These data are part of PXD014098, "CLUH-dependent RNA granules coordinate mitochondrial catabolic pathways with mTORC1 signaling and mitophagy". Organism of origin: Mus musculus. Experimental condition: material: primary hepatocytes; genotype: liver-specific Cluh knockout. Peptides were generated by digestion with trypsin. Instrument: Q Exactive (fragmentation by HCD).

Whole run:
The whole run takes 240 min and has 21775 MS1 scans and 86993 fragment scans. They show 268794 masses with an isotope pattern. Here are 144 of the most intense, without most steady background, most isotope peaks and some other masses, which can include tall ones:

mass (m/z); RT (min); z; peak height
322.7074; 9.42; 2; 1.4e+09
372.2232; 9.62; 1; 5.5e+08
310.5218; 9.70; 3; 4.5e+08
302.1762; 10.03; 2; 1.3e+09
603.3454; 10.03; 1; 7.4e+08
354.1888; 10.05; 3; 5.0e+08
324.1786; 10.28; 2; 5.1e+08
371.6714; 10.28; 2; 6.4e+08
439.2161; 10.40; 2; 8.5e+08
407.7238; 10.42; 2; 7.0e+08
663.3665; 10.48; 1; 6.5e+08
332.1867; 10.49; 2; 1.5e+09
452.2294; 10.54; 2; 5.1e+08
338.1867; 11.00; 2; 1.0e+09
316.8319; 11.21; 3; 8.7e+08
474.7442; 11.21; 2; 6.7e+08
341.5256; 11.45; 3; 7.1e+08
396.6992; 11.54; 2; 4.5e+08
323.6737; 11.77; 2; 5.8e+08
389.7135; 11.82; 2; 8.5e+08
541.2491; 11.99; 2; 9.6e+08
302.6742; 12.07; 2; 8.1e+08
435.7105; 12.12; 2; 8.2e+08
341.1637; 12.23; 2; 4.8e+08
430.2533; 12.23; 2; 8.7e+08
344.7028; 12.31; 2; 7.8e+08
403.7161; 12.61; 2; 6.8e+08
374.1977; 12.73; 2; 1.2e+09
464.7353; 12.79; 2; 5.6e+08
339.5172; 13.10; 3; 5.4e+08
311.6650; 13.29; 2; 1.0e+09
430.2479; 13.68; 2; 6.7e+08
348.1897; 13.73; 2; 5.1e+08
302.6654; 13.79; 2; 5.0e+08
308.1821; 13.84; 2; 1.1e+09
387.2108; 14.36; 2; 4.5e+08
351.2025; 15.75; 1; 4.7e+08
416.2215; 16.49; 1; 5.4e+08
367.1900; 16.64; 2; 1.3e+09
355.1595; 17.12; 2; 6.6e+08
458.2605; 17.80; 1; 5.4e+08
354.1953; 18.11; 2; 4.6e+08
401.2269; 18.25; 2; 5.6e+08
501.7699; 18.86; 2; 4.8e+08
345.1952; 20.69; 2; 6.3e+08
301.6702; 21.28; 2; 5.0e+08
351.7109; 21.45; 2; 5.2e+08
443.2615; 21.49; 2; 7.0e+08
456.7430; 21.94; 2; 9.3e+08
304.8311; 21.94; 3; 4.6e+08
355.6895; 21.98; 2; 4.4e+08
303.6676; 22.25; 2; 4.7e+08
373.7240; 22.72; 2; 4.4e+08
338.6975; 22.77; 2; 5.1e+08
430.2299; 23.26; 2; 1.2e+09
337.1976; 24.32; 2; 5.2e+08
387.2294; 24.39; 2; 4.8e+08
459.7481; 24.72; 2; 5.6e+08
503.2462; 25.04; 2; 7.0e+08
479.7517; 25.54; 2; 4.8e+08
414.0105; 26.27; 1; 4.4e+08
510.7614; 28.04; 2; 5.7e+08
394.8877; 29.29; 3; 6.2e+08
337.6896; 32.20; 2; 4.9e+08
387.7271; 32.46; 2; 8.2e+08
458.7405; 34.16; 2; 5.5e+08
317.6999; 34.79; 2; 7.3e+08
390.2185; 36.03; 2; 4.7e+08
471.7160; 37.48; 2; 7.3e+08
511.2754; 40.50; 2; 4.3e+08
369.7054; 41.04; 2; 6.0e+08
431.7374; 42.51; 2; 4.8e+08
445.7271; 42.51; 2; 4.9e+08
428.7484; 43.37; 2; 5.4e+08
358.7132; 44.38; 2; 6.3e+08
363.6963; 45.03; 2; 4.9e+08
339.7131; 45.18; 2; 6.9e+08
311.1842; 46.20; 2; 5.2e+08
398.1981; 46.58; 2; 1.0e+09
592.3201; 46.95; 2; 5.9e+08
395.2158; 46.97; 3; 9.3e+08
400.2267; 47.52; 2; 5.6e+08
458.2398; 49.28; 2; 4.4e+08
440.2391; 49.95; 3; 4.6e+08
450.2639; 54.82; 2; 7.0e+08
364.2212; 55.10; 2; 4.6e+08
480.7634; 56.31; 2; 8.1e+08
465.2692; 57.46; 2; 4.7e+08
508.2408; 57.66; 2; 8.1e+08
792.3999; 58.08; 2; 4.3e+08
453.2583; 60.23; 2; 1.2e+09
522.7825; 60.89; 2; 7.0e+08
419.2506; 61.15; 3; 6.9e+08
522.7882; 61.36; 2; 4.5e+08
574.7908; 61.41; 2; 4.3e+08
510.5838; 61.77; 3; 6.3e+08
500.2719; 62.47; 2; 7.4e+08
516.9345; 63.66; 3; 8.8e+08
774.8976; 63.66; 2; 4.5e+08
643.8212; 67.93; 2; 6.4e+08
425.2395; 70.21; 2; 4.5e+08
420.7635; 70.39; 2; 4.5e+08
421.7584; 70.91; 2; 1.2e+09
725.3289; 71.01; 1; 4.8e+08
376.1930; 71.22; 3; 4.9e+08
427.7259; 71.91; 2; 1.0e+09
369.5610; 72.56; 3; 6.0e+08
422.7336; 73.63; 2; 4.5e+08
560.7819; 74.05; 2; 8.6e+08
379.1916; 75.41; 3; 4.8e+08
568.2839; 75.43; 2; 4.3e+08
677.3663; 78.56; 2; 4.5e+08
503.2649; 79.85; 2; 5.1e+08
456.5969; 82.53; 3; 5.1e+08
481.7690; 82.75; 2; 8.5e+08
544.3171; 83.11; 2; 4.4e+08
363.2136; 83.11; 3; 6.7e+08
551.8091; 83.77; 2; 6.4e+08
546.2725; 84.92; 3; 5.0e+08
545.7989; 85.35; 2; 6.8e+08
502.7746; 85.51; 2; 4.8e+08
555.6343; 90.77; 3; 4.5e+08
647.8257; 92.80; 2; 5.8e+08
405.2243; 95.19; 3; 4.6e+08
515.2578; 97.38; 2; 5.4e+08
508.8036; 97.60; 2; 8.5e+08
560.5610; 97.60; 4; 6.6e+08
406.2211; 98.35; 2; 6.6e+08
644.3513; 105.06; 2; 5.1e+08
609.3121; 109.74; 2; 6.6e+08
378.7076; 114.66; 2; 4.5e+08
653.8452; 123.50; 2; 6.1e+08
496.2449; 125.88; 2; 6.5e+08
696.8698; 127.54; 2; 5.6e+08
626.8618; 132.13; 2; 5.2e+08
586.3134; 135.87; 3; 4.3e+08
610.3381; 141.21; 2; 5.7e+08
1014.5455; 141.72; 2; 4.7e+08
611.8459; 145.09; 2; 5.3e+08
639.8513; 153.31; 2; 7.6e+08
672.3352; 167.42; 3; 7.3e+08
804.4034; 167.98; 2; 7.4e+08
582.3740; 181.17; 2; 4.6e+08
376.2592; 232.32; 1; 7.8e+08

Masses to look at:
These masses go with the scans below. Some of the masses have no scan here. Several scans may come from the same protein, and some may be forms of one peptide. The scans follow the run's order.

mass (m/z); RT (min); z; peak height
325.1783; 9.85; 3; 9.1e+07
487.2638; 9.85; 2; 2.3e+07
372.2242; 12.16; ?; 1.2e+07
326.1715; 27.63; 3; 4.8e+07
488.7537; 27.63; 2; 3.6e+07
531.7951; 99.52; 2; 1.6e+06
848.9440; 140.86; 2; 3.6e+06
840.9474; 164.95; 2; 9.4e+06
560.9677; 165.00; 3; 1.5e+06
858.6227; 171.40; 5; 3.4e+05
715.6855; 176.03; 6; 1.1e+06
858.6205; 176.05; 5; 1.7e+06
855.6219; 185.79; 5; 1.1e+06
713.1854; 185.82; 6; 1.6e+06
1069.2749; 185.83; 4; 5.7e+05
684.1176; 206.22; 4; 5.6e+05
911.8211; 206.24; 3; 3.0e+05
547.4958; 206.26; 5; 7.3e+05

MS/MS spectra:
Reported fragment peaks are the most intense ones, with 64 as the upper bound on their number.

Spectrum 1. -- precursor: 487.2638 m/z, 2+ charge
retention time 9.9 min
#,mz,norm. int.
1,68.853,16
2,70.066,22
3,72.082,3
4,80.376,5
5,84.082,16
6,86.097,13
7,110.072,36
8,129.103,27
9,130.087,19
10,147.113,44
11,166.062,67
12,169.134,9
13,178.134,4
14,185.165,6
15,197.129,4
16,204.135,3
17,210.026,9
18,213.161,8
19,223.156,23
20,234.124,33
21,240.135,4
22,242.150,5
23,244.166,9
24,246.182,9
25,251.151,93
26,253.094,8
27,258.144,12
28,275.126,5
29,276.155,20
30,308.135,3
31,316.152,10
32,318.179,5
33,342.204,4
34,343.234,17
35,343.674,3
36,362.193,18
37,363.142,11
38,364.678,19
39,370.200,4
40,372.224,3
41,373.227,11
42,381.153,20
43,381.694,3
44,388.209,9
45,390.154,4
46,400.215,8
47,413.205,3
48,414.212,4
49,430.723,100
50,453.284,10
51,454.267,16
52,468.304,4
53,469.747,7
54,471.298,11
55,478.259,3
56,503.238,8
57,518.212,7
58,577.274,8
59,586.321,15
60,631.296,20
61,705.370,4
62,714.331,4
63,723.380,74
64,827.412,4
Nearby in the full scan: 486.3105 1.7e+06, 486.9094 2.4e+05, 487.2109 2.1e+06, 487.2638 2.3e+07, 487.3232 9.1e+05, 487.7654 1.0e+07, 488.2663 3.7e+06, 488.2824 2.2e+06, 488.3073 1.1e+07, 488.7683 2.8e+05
Fragment assignments:
  147.113 y1 +K
  246.182 y2 +V
  343.234 y3 +P
  471.298 y4 +Q
  586.321 y5 +D
  723.380 y6 +H
  362.193 y6^2
  430.723 y7^2 +H
  251.151 b2 +IH
  388.209 b3 +H
  503.238 b4 +D
  631.296 b5 +Q
  316.152 b5^2
  364.678 b6^2 +P
  827.412 b7 +V
  414.212 b7^2
  129.103 y1-18
  130.087 y1-17
  453.284 y4-18
  454.267 y4-17
  705.370 y6-18
  370.200 b3-18
  223.156 a2
  478.259 precursor-18^2
  169.134 int. PV-28
  197.129 int. PV
  253.094 int. HD
  275.126 int. HH
  381.153 int. HDQ
  390.154 int. HHD
  518.212 int. HHDQ
  70.066 imm P
  72.082 imm V
  84.082 imm K-17
  86.097 imm L/I
  110.072 imm H
Likeliest peptide: IHHDQPVK, confident

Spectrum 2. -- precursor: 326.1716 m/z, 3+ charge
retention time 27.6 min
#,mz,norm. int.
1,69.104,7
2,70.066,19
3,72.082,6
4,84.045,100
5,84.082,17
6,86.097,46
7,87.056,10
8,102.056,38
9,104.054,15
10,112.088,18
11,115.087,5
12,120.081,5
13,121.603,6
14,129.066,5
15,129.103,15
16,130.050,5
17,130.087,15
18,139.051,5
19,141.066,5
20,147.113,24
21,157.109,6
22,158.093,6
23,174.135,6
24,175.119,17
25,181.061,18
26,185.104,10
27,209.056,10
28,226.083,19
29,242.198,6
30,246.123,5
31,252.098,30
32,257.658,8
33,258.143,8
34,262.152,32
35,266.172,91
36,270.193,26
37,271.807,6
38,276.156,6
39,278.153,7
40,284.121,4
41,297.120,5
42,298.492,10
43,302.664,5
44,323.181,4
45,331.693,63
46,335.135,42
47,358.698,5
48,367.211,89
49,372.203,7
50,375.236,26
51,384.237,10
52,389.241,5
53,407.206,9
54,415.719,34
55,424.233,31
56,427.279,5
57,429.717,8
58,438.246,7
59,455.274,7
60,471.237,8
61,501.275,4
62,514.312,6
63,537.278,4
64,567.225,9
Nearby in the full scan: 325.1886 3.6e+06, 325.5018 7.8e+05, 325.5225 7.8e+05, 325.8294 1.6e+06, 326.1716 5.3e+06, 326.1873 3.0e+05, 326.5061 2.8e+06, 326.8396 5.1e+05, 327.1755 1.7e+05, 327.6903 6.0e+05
Fragment assignments:
  175.119 y1 +R
  262.152 y2 +S
  375.236 y3 +L
  266.172 y4^2 +R
  331.693 y5^2 +M
  367.211 y6^2 +A
  424.233 y7^2 +N
  157.109 y1-18
  158.093 y1-17
  514.312 y4-17
  257.658 y4-17^2
  323.181 y5-17^2
  358.698 y6-17^2
  415.719 y7-17^2
  226.083 b2-18
  297.120 b3-18
  102.056 a1
  242.198 int. RL-28
  270.193 int. RL
  84.045 imm E-18
  86.097 imm L/I
  87.056 imm N
  104.054 imm M
  112.088 imm R-17
Likeliest peptide: ENAMRLSR, confident

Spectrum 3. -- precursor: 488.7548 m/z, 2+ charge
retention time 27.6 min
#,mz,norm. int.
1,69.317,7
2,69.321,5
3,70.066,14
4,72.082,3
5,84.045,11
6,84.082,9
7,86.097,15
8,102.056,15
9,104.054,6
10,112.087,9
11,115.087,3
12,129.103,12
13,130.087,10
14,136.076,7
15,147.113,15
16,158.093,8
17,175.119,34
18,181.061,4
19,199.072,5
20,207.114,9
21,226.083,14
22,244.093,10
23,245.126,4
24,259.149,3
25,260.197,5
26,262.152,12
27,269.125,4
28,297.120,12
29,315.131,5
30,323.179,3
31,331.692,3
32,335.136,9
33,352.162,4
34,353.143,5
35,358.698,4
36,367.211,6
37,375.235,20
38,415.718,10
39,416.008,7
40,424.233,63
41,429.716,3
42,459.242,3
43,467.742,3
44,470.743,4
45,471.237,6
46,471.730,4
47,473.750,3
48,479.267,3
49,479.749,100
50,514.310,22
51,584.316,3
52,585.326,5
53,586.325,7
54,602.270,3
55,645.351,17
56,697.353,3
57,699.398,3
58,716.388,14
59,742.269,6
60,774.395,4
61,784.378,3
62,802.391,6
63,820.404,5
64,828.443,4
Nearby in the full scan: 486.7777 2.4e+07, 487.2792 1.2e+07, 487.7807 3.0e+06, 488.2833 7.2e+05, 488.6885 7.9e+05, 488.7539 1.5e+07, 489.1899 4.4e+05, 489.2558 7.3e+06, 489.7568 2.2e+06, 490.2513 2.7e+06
Same neutral mass as scan 2, in a different charge state and at about the same time. The peaks in common include that scan's y1, y2, y3, y5^2, y6^2 and y7^2.
Fragment assignments:
  175.119 y1 +R
  262.152 y2 +S
  375.235 y3 +L
  331.692 y5^2 +MR
  367.211 y6^2 +A
  424.233 y7^2 +N
  244.093 b2 +EN
  315.131 b3 +A
  602.270 b5 +MR
  802.391 b7 +LS
  158.093 y1-17
  245.126 y2-17
  514.310 y4-17
  645.351 y5-17
  323.179 y5-17^2
  716.388 y6-17
  358.698 y6-17^2
  415.718 y7-17^2
  226.083 b2-18
  297.120 b3-18
  697.353 b6-18
  784.378 b7-18
  102.056 a1
  774.395 a7
  479.749 precursor-18^2
  84.045 imm E-18
  86.097 imm L/I
  104.054 imm M
  112.087 imm R-17
Likeliest peptide: ENAMRLSR, confident

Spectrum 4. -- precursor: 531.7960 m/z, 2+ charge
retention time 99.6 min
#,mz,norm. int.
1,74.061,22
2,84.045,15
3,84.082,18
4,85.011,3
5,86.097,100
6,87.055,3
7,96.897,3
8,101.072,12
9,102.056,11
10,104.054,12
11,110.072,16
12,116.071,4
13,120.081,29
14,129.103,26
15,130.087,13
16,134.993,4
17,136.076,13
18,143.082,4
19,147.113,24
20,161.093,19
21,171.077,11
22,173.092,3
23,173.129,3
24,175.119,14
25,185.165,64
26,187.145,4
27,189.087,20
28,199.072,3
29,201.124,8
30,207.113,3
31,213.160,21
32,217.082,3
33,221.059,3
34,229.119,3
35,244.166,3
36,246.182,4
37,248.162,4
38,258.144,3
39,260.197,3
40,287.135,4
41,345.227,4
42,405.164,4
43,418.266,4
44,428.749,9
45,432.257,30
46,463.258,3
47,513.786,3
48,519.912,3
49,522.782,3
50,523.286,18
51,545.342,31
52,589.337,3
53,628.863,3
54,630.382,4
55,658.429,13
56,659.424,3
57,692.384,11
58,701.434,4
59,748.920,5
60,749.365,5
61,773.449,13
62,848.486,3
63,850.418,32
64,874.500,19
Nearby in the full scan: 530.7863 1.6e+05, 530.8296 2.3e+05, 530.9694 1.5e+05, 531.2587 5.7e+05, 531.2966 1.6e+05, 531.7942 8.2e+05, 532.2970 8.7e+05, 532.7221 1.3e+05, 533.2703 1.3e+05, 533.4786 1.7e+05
Fragment assignments:
  175.119 y1 +R
  345.227 y3 +AV
  432.257 y4 +S
  545.342 y5 +L
  658.429 y6 +L
  773.449 y7 +D
  874.500 y8 +T
  189.087 b2 +TS
  405.164 b4 +TD
  428.749 y8-18^2
  171.077 b2-18
  74.061 a1
  161.093 a2
  522.782 precursor-18^2
  523.286 precursor-17^2
  173.129 int. LS-28
  199.072 int. TD-18
  201.124 int. LS
  217.082 int. TD
  229.119 int. DL
  258.144 int. SAV
  86.097 imm L/I
Likeliest peptide: TSTDLLSAVR, confident

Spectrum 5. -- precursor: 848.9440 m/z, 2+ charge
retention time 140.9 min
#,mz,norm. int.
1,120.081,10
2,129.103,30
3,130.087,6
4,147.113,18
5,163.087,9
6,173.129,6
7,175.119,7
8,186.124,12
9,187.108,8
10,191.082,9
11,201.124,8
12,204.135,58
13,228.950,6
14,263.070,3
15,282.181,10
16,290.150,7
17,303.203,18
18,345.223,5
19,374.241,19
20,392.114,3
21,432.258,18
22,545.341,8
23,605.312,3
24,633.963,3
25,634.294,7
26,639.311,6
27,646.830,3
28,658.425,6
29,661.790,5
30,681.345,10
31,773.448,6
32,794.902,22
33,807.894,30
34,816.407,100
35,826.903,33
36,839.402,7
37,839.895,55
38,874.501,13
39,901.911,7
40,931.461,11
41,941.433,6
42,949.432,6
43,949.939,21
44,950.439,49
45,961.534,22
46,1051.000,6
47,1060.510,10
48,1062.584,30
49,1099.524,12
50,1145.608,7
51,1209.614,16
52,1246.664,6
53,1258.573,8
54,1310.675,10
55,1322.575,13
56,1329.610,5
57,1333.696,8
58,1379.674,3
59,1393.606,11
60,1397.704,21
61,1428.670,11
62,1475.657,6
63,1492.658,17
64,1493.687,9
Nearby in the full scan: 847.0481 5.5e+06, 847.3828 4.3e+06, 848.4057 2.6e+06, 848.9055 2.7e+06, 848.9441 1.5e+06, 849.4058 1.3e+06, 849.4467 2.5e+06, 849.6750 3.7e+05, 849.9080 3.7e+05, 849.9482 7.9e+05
Relative to scan 4, this peptide measures about 634.30 Da heavier. Recurring here: that scan's y1, y3, y4, y5, y6, y7 and y8.
Fragment assignments:
  175.119 y1 +R
  345.223 y3 +AV
  432.258 y4 +S
  545.341 y5 +L
  658.425 y6 +L
  773.448 y7 +D
  874.501 y8 +T
  961.534 y9 +S
  1062.584 y10 +T
  1209.614 y11 +M[Oxidation]
  605.312 y11^2
  1310.675 y12 +T
  1397.704 y13 +S
  187.108 b2 +VS
  1246.664 y12-64
  646.830 y12-18^2
  1333.696 y13-64
  1379.674 y13-18
  282.181 b3-18
Likeliest peptide: VSISTM[Oxidation]TSTDLLSAVR, confident

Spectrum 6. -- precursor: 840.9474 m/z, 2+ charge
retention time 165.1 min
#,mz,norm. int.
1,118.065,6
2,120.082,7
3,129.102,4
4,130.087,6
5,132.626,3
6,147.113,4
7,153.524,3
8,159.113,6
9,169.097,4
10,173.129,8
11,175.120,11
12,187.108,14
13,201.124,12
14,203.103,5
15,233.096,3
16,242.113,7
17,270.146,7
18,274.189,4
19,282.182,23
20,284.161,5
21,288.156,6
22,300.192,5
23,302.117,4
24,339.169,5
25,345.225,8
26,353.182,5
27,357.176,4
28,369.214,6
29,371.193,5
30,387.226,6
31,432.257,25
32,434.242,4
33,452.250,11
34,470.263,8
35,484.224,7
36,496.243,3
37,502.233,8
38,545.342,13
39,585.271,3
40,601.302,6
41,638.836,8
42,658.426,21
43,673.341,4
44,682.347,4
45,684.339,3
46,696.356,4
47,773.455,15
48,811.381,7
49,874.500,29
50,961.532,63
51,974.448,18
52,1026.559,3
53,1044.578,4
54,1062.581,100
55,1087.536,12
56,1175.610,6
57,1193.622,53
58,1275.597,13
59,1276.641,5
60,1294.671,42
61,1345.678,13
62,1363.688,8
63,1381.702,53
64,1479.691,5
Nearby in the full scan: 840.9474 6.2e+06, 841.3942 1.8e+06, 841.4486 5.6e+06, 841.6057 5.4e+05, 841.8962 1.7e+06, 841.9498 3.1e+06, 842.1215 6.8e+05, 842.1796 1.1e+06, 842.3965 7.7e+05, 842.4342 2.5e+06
Against scan 5, the neutral mass is about 15.99 Da lighter. Recurring here: scan 5's y3, y4, y5, y6, y7, y8, y9 and y10. Shifted by that mass: scan 5's y11 to 1193.622, y12 to 1294.671, y13 to 1381.702.
Fragment assignments:
  175.120 y1 +R
  274.189 y2 +V
  345.225 y3 +A
  432.257 y4 +S
  545.342 y5 +L
  658.426 y6 +L
  773.455 y7 +D
  874.500 y8 +T
  961.532 y9 +S
  1062.581 y10 +T
  1193.622 y11 +M
  1294.671 y12 +T
  1381.702 y13 +S
  187.108 b2 +VS
  300.192 b3 +I
  387.226 b4 +S
  1044.578 y10-18
  1175.610 y11-18
  638.836 y12-18^2
  1363.688 y13-18
  682.347 y13-18^2
  169.097 b2-18
  282.182 b3-18
  369.214 b4-18
  470.263 b5-18
  601.302 b6-18
  159.113 a2
  173.129 int. SI-28
  201.124 int. SI
  233.096 int. TM
  270.146 int. SIS-18
  288.156 int. SIS
Likeliest peptide: VSISTMTSTDLLSAVR, confident
Apparently also in the isolation window: TTGFGMIYDSLDYAK/2 at m/z 841.39, with y1 147.113, b2 203.103, y4 496.243, y6 696.356, y7 811.381, y8 974.448, y9 1087.536, y11 1275.597, y13 1479.691

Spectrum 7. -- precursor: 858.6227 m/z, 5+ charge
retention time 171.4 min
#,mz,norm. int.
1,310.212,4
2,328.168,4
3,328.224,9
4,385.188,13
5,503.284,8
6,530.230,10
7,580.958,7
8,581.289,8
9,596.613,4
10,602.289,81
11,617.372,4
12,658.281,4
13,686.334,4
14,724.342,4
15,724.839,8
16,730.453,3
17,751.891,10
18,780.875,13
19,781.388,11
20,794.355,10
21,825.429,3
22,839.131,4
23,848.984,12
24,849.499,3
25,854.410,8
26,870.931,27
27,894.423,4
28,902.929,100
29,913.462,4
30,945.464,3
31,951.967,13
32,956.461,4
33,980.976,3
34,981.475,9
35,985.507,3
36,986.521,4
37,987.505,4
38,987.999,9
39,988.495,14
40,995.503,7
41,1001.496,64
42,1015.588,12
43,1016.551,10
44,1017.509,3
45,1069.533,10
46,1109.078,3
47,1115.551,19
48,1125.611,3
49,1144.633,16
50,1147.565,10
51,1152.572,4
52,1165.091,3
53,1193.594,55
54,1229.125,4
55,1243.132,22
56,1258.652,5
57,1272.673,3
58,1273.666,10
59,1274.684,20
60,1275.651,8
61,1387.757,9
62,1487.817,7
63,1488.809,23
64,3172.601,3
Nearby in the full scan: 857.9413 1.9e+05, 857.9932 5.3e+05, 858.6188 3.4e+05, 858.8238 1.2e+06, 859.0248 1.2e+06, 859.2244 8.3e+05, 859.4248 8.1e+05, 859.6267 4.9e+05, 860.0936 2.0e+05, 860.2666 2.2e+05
Fragment assignments:
  686.334 y6
  913.462 y8 +NI
  1147.565 y10 +PH
  1275.651 y11 +Q
  724.342 y13^2 +GD
  780.875 y14^2 +L
  854.410 y15^2 +M[Oxidation]
  902.929 y16^2 +P
  602.289 y16^3
  980.976 y18^2 +GV
  956.461 b10
  1069.533 b11 +I
  951.967 b18^2
  1001.496 b19^2 +V
  1115.551 b21^2 +PM
  1165.091 b22^2 +V
  1193.594 b23^2 +G
  1243.132 b24^2 +V
  870.931 y16-64^2
  894.423 y16-17^2
  328.168 int. VPM
  530.230 int. PM[Oxidation]LGD
Likeliest peptide: AFITHGGTNGIYEAIYHGVPMVGVPM[Oxidation]LGDQPHNIAHMEAK, fairly confident

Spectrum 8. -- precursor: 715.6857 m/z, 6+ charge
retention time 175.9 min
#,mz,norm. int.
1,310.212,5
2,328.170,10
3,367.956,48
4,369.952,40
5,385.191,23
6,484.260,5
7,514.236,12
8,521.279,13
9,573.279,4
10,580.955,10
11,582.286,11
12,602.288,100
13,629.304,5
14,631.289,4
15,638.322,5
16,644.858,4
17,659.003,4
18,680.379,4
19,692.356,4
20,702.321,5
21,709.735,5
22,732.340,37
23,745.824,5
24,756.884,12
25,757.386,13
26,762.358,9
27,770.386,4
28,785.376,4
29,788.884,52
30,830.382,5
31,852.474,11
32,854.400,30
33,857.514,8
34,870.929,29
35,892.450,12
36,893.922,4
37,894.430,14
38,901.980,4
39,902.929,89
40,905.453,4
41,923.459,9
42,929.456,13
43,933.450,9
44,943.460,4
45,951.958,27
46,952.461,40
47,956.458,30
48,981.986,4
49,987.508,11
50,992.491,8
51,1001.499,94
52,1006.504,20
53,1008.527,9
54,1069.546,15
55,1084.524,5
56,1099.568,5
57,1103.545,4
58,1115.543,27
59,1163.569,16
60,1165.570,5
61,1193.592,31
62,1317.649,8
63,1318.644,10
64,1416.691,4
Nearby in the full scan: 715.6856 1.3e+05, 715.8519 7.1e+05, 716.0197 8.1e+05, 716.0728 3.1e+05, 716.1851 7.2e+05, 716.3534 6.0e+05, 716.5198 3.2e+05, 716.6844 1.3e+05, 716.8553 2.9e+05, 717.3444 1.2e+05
Same neutral mass as scan 7, in a different charge state, but 5 min later. A modification may sit on another residue here, which would move the fragments between the two sites. The peaks in common include scan 7's b11, b18^2, b19^2, b21^2, b23^2, y15^2, y16^2 and y16^3.
Fragment assignments:
  631.289 y5
  702.321 y6 +A
  929.456 y8 +NI
  1163.569 y10 +PH
  582.286 y10^2
  732.340 y13^2 +GDQ
  788.884 y14^2 +L
  854.400 y15^2 +M
  902.929 y16^2 +P
  602.288 y16^3
  952.461 y17^2 +V
  956.458 b10
  1069.546 b11 +I
  923.459 b17^2
  951.958 b18^2 +G
  1001.499 b19^2 +V
  1115.543 b21^2 +PM
  1193.592 b23^2 +VG
  1099.568 y10-64
  573.279 y10-18^2
  756.884 y14-64^2
  870.929 y16-64^2
  893.922 y16-18^2
  943.460 b18-17^2
  992.491 b19-18^2
  328.170 int. VPM
  385.191 int. GVPM
  484.260 int. PMVGV
  514.236 int. PMLGD
  757.386 y14-64^2 iso1
Likeliest peptide: AFITHGGTNGIYEAIYHGVPMVGVPMLGDQPHNIAHM[Oxidation]EAK, fairly confident

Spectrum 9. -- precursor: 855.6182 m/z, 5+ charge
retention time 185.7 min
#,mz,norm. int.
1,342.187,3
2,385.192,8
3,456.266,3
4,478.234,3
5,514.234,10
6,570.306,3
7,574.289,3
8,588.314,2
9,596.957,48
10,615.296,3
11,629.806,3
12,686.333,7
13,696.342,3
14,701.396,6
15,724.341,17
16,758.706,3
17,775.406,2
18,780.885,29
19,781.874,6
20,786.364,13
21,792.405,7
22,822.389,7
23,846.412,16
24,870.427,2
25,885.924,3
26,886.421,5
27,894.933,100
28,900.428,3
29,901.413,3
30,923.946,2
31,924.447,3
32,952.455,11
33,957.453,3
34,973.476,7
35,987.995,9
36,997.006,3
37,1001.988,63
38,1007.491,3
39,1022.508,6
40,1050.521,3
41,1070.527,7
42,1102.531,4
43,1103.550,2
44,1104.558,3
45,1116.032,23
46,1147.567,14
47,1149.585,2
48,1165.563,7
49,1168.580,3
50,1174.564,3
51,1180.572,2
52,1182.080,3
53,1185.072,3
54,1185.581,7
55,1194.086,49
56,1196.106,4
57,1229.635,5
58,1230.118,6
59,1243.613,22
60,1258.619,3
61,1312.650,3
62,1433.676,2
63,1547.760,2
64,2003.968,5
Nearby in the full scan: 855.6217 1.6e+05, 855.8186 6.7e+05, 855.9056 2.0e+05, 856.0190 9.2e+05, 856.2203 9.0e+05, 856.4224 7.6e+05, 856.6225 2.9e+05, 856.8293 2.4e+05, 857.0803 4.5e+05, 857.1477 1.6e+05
Against scan 7, the neutral mass is about 15.02 Da lighter. Shared peaks include scan 7's y6, y10, y13^2 and y14^2.
Fragment assignments:
  478.234 y4
  615.296 y5 +H
  686.333 y6 +A
  1050.521 y9 +HNI
  1147.567 y10 +P
  574.289 y10^2
  724.341 y13^2 +GDQ
  780.885 y14^2 +L
  846.412 y15^2 +M
  894.933 y16^2 +P
  596.957 y16^3
  1022.508 y19^2 +VGV
  570.306 b5
  900.428 b9
  957.453 b10 +G
  1070.527 b11 +I
  1433.676 b14 +YEA
  923.946 b17^2 +IYH
  952.455 b18^2 +G
  1001.988 b19^2 +V
  1116.032 b21^2 +PM
  1165.563 b22^2 +V
  1194.086 b23^2 +G
  1243.613 b24^2 +V
  1258.619 y11-17
  629.806 y11-17^2
  885.924 y16-18^2
  886.421 y16-17^2
  1185.072 b23-18^2
  1185.581 b23-17^2
  342.187 int. PML
  385.192 int. GVPM
  514.234 int. PMLGD
  924.447 b17^2 iso1
Likeliest peptide: AFITHGGTN[Deamidated]GIYEAIYHGVPMVGVPMLGDQPHNIAHMEAK, fairly confident

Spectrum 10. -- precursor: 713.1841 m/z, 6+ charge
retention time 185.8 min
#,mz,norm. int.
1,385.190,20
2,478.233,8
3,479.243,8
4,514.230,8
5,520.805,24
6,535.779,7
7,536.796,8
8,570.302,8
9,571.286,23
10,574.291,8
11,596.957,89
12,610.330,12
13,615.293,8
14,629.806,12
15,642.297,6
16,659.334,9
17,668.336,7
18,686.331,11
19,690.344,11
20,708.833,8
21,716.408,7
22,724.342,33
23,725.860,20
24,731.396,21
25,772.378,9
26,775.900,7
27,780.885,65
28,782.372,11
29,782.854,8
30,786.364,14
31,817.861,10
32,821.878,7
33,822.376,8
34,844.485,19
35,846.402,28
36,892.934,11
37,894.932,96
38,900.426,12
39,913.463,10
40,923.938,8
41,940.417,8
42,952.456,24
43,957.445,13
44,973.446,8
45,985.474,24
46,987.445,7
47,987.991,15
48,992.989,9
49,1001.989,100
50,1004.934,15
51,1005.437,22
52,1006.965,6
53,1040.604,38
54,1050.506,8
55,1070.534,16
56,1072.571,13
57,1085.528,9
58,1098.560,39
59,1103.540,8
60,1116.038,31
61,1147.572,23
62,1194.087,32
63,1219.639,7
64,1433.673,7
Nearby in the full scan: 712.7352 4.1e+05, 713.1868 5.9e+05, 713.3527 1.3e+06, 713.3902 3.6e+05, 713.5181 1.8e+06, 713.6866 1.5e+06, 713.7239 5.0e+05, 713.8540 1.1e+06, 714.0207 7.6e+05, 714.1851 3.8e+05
The same neutral mass as scan 9, at another charge and at about the same time. Recurring here: scan 9's y9, y10, y10^2, y13^2, y14^2, y15^2, y16^2 and y16^3.
Fragment assignments:
  478.233 y4
  615.293 y5 +H
  686.331 y6 +A
  913.463 y8 +NI
  1050.506 y9 +H
  1147.572 y10 +P
  574.291 y10^2
  724.342 y13^2 +GDQ
  780.885 y14^2 +L
  846.402 y15^2 +M
  894.932 y16^2 +P
  596.957 y16^3
  570.302 b5
  900.426 b9
  957.445 b10 +G
  1070.534 b11 +I
  1433.673 b14 +YEA
  923.938 b17^2 +IYH
  952.456 b18^2 +G
  1001.989 b19^2 +V
  668.336 b19^3
  1116.038 b21^2 +PM
  1194.087 b23^2 +VG
  629.806 y11-17^2
  772.378 y14-17^2
  940.417 b10-17
  708.833 b14-17^2
  992.989 b19-18^2
  385.190 int. GVPM
  642.297 int. PMLGDQ
Likeliest peptide: AFITHGGTN[Deamidated]GIYEAIYHGVPMVGVPMLGDQPHNIAHMEAK, fairly confident

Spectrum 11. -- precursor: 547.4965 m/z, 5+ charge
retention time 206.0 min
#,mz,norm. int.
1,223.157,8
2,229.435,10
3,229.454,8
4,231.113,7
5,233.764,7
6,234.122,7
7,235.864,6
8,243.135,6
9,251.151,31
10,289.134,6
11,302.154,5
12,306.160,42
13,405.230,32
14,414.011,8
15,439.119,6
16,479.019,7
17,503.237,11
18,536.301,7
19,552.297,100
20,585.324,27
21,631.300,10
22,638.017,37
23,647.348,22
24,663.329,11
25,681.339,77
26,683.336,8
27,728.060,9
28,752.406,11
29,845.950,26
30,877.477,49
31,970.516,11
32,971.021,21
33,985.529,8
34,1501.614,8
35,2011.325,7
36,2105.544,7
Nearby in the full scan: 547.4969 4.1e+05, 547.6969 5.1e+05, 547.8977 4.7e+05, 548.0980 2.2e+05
Relative to scan 1, this peptide measures about 1759.93 Da heavier. The peaks in common include that scan's b2, b4 and b5.
Fragment assignments:
  306.160 y2 +MR
  405.230 y3 +V
  552.297 y4 +F
  681.339 y5 +E
  251.151 b2 +IH
  503.237 b4 +HD
  631.300 b5 +Q
  536.301 b14^3
  877.477 b15^2 +F
  585.324 b15^3
  970.516 b16^2 +W
  647.348 b16^3
  728.060 b18^3 +IE
  289.134 y2-17
  663.329 y5-18
  223.157 a2
  243.135 int. IE
  971.021 b16^2 iso1
Likeliest peptide: IHHDQPVKPLDRAVFWIEFVMR, fairly confident

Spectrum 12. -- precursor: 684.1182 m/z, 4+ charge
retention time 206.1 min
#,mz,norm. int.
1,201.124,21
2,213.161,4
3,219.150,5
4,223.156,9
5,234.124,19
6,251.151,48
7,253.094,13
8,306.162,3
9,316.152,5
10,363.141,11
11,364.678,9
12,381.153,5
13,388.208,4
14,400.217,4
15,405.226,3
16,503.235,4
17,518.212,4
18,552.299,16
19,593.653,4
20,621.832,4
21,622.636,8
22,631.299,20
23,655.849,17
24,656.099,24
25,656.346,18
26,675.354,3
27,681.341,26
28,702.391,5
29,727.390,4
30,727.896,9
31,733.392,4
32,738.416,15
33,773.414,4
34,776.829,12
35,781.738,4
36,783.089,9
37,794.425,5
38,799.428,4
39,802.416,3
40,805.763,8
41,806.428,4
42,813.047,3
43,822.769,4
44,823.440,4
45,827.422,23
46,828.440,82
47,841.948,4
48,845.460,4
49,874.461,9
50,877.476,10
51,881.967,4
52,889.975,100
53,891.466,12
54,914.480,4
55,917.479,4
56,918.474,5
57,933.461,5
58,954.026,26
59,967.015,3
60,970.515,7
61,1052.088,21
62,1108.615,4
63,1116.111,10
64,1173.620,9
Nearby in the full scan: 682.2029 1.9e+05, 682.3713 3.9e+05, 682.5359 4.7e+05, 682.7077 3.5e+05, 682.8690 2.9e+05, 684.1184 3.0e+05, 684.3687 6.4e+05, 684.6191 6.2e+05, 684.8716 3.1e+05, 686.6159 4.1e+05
The same neutral mass as scan 11, in a different charge state and at about the same time. The peaks in common include that scan's b4, b5, b15^2, b16^2, y2, y3, y4 and y5.
Fragment assignments:
  306.162 y2 +MR
  405.226 y3 +V
  552.299 y4 +F
  681.341 y5 +E
  794.425 y6 +I
  727.390 y11^2
  889.975 y14^2 +PLD
  593.653 y14^3
  954.026 y15^2 +K
  1052.088 y17^2 +PV
  1116.111 y18^2 +Q
  1173.620 y19^2 +D
  828.440 y20^3 +H
  655.849 y21^4 +H
  251.151 b2 +IH
  388.208 b3 +H
  503.235 b4 +D
  631.299 b5 +Q
  316.152 b5^2
  364.678 b6^2 +P
  827.422 b7 +V
  877.476 b15^2
  970.515 b16^2 +W
  223.156 a2
  253.094 int. HD
  381.153 int. HDQ
  518.212 int. HHDQ
  656.099 y21^4 iso1
  656.346 y21^4 iso2
Likeliest peptide: IHHDQPVKPLDRAVFWIEFVMR, confident

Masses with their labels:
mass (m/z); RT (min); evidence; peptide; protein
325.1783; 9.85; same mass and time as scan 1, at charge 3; IHHDQPVK; Ugt2a3 (or a close relative)
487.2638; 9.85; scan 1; IHHDQPVK; Ugt2a3 (or a close relative)
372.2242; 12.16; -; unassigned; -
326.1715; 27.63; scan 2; ENAMRLSR; Ugt2a3 (or a close relative)
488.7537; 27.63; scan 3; ENAMRLSR; Ugt2a3 (or a close relative)
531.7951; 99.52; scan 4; TSTDLLSAVR; Ugt2a3
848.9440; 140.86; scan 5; VSISTM[Oxidation]TSTDLLSAVR; Ugt2a3
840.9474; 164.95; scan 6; VSISTMTSTDLLSAVR; Ugt2a3
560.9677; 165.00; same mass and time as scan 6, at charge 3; VSISTMTSTDLLSAVR; Ugt2a3
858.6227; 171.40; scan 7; AFITHGGTNGIYEAIYHGVPMVGVPM[Oxidation]LGDQPHNIAHMEAK; Ugt2a3
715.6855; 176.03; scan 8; AFITHGGTNGIYEAIYHGVPMVGVPMLGDQPHNIAHM[Oxidation]EAK; Ugt2a3
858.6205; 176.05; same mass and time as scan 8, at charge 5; AFITHGGTNGIYEAIYHGVPMVGVPMLGDQPHNIAHM[Oxidation]EAK; Ugt2a3
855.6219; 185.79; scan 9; AFITHGGTN[Deamidated]GIYEAIYHGVPMVGVPMLGDQPHNIAHMEAK; Ugt2a3
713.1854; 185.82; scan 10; AFITHGGTN[Deamidated]GIYEAIYHGVPMVGVPMLGDQPHNIAHMEAK; Ugt2a3
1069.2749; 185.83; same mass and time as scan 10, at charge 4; AFITHGGTN[Deamidated]GIYEAIYHGVPMVGVPMLGDQPHNIAHMEAK; Ugt2a3
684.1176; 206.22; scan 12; IHHDQPVKPLDRAVFWIEFVMR; Ugt2a3 (or a close relative)
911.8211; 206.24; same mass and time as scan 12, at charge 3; IHHDQPVKPLDRAVFWIEFVMR; Ugt2a3 (or a close relative)
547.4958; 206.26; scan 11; IHHDQPVKPLDRAVFWIEFVMR; Ugt2a3 (or a close relative)

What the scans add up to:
- Scans 1, 2, 3, 4, 5, 6, 7, 8, 9, 10, 11 and 12: 6 peptides of UDP-glucuronosyltransferase 2A3 (Ugt2a3, Q8BWQ1). These scans cover residues 370-409, 415-430 and 440-469 of its 534 residues. 3 of the peptides could also come from a close relative.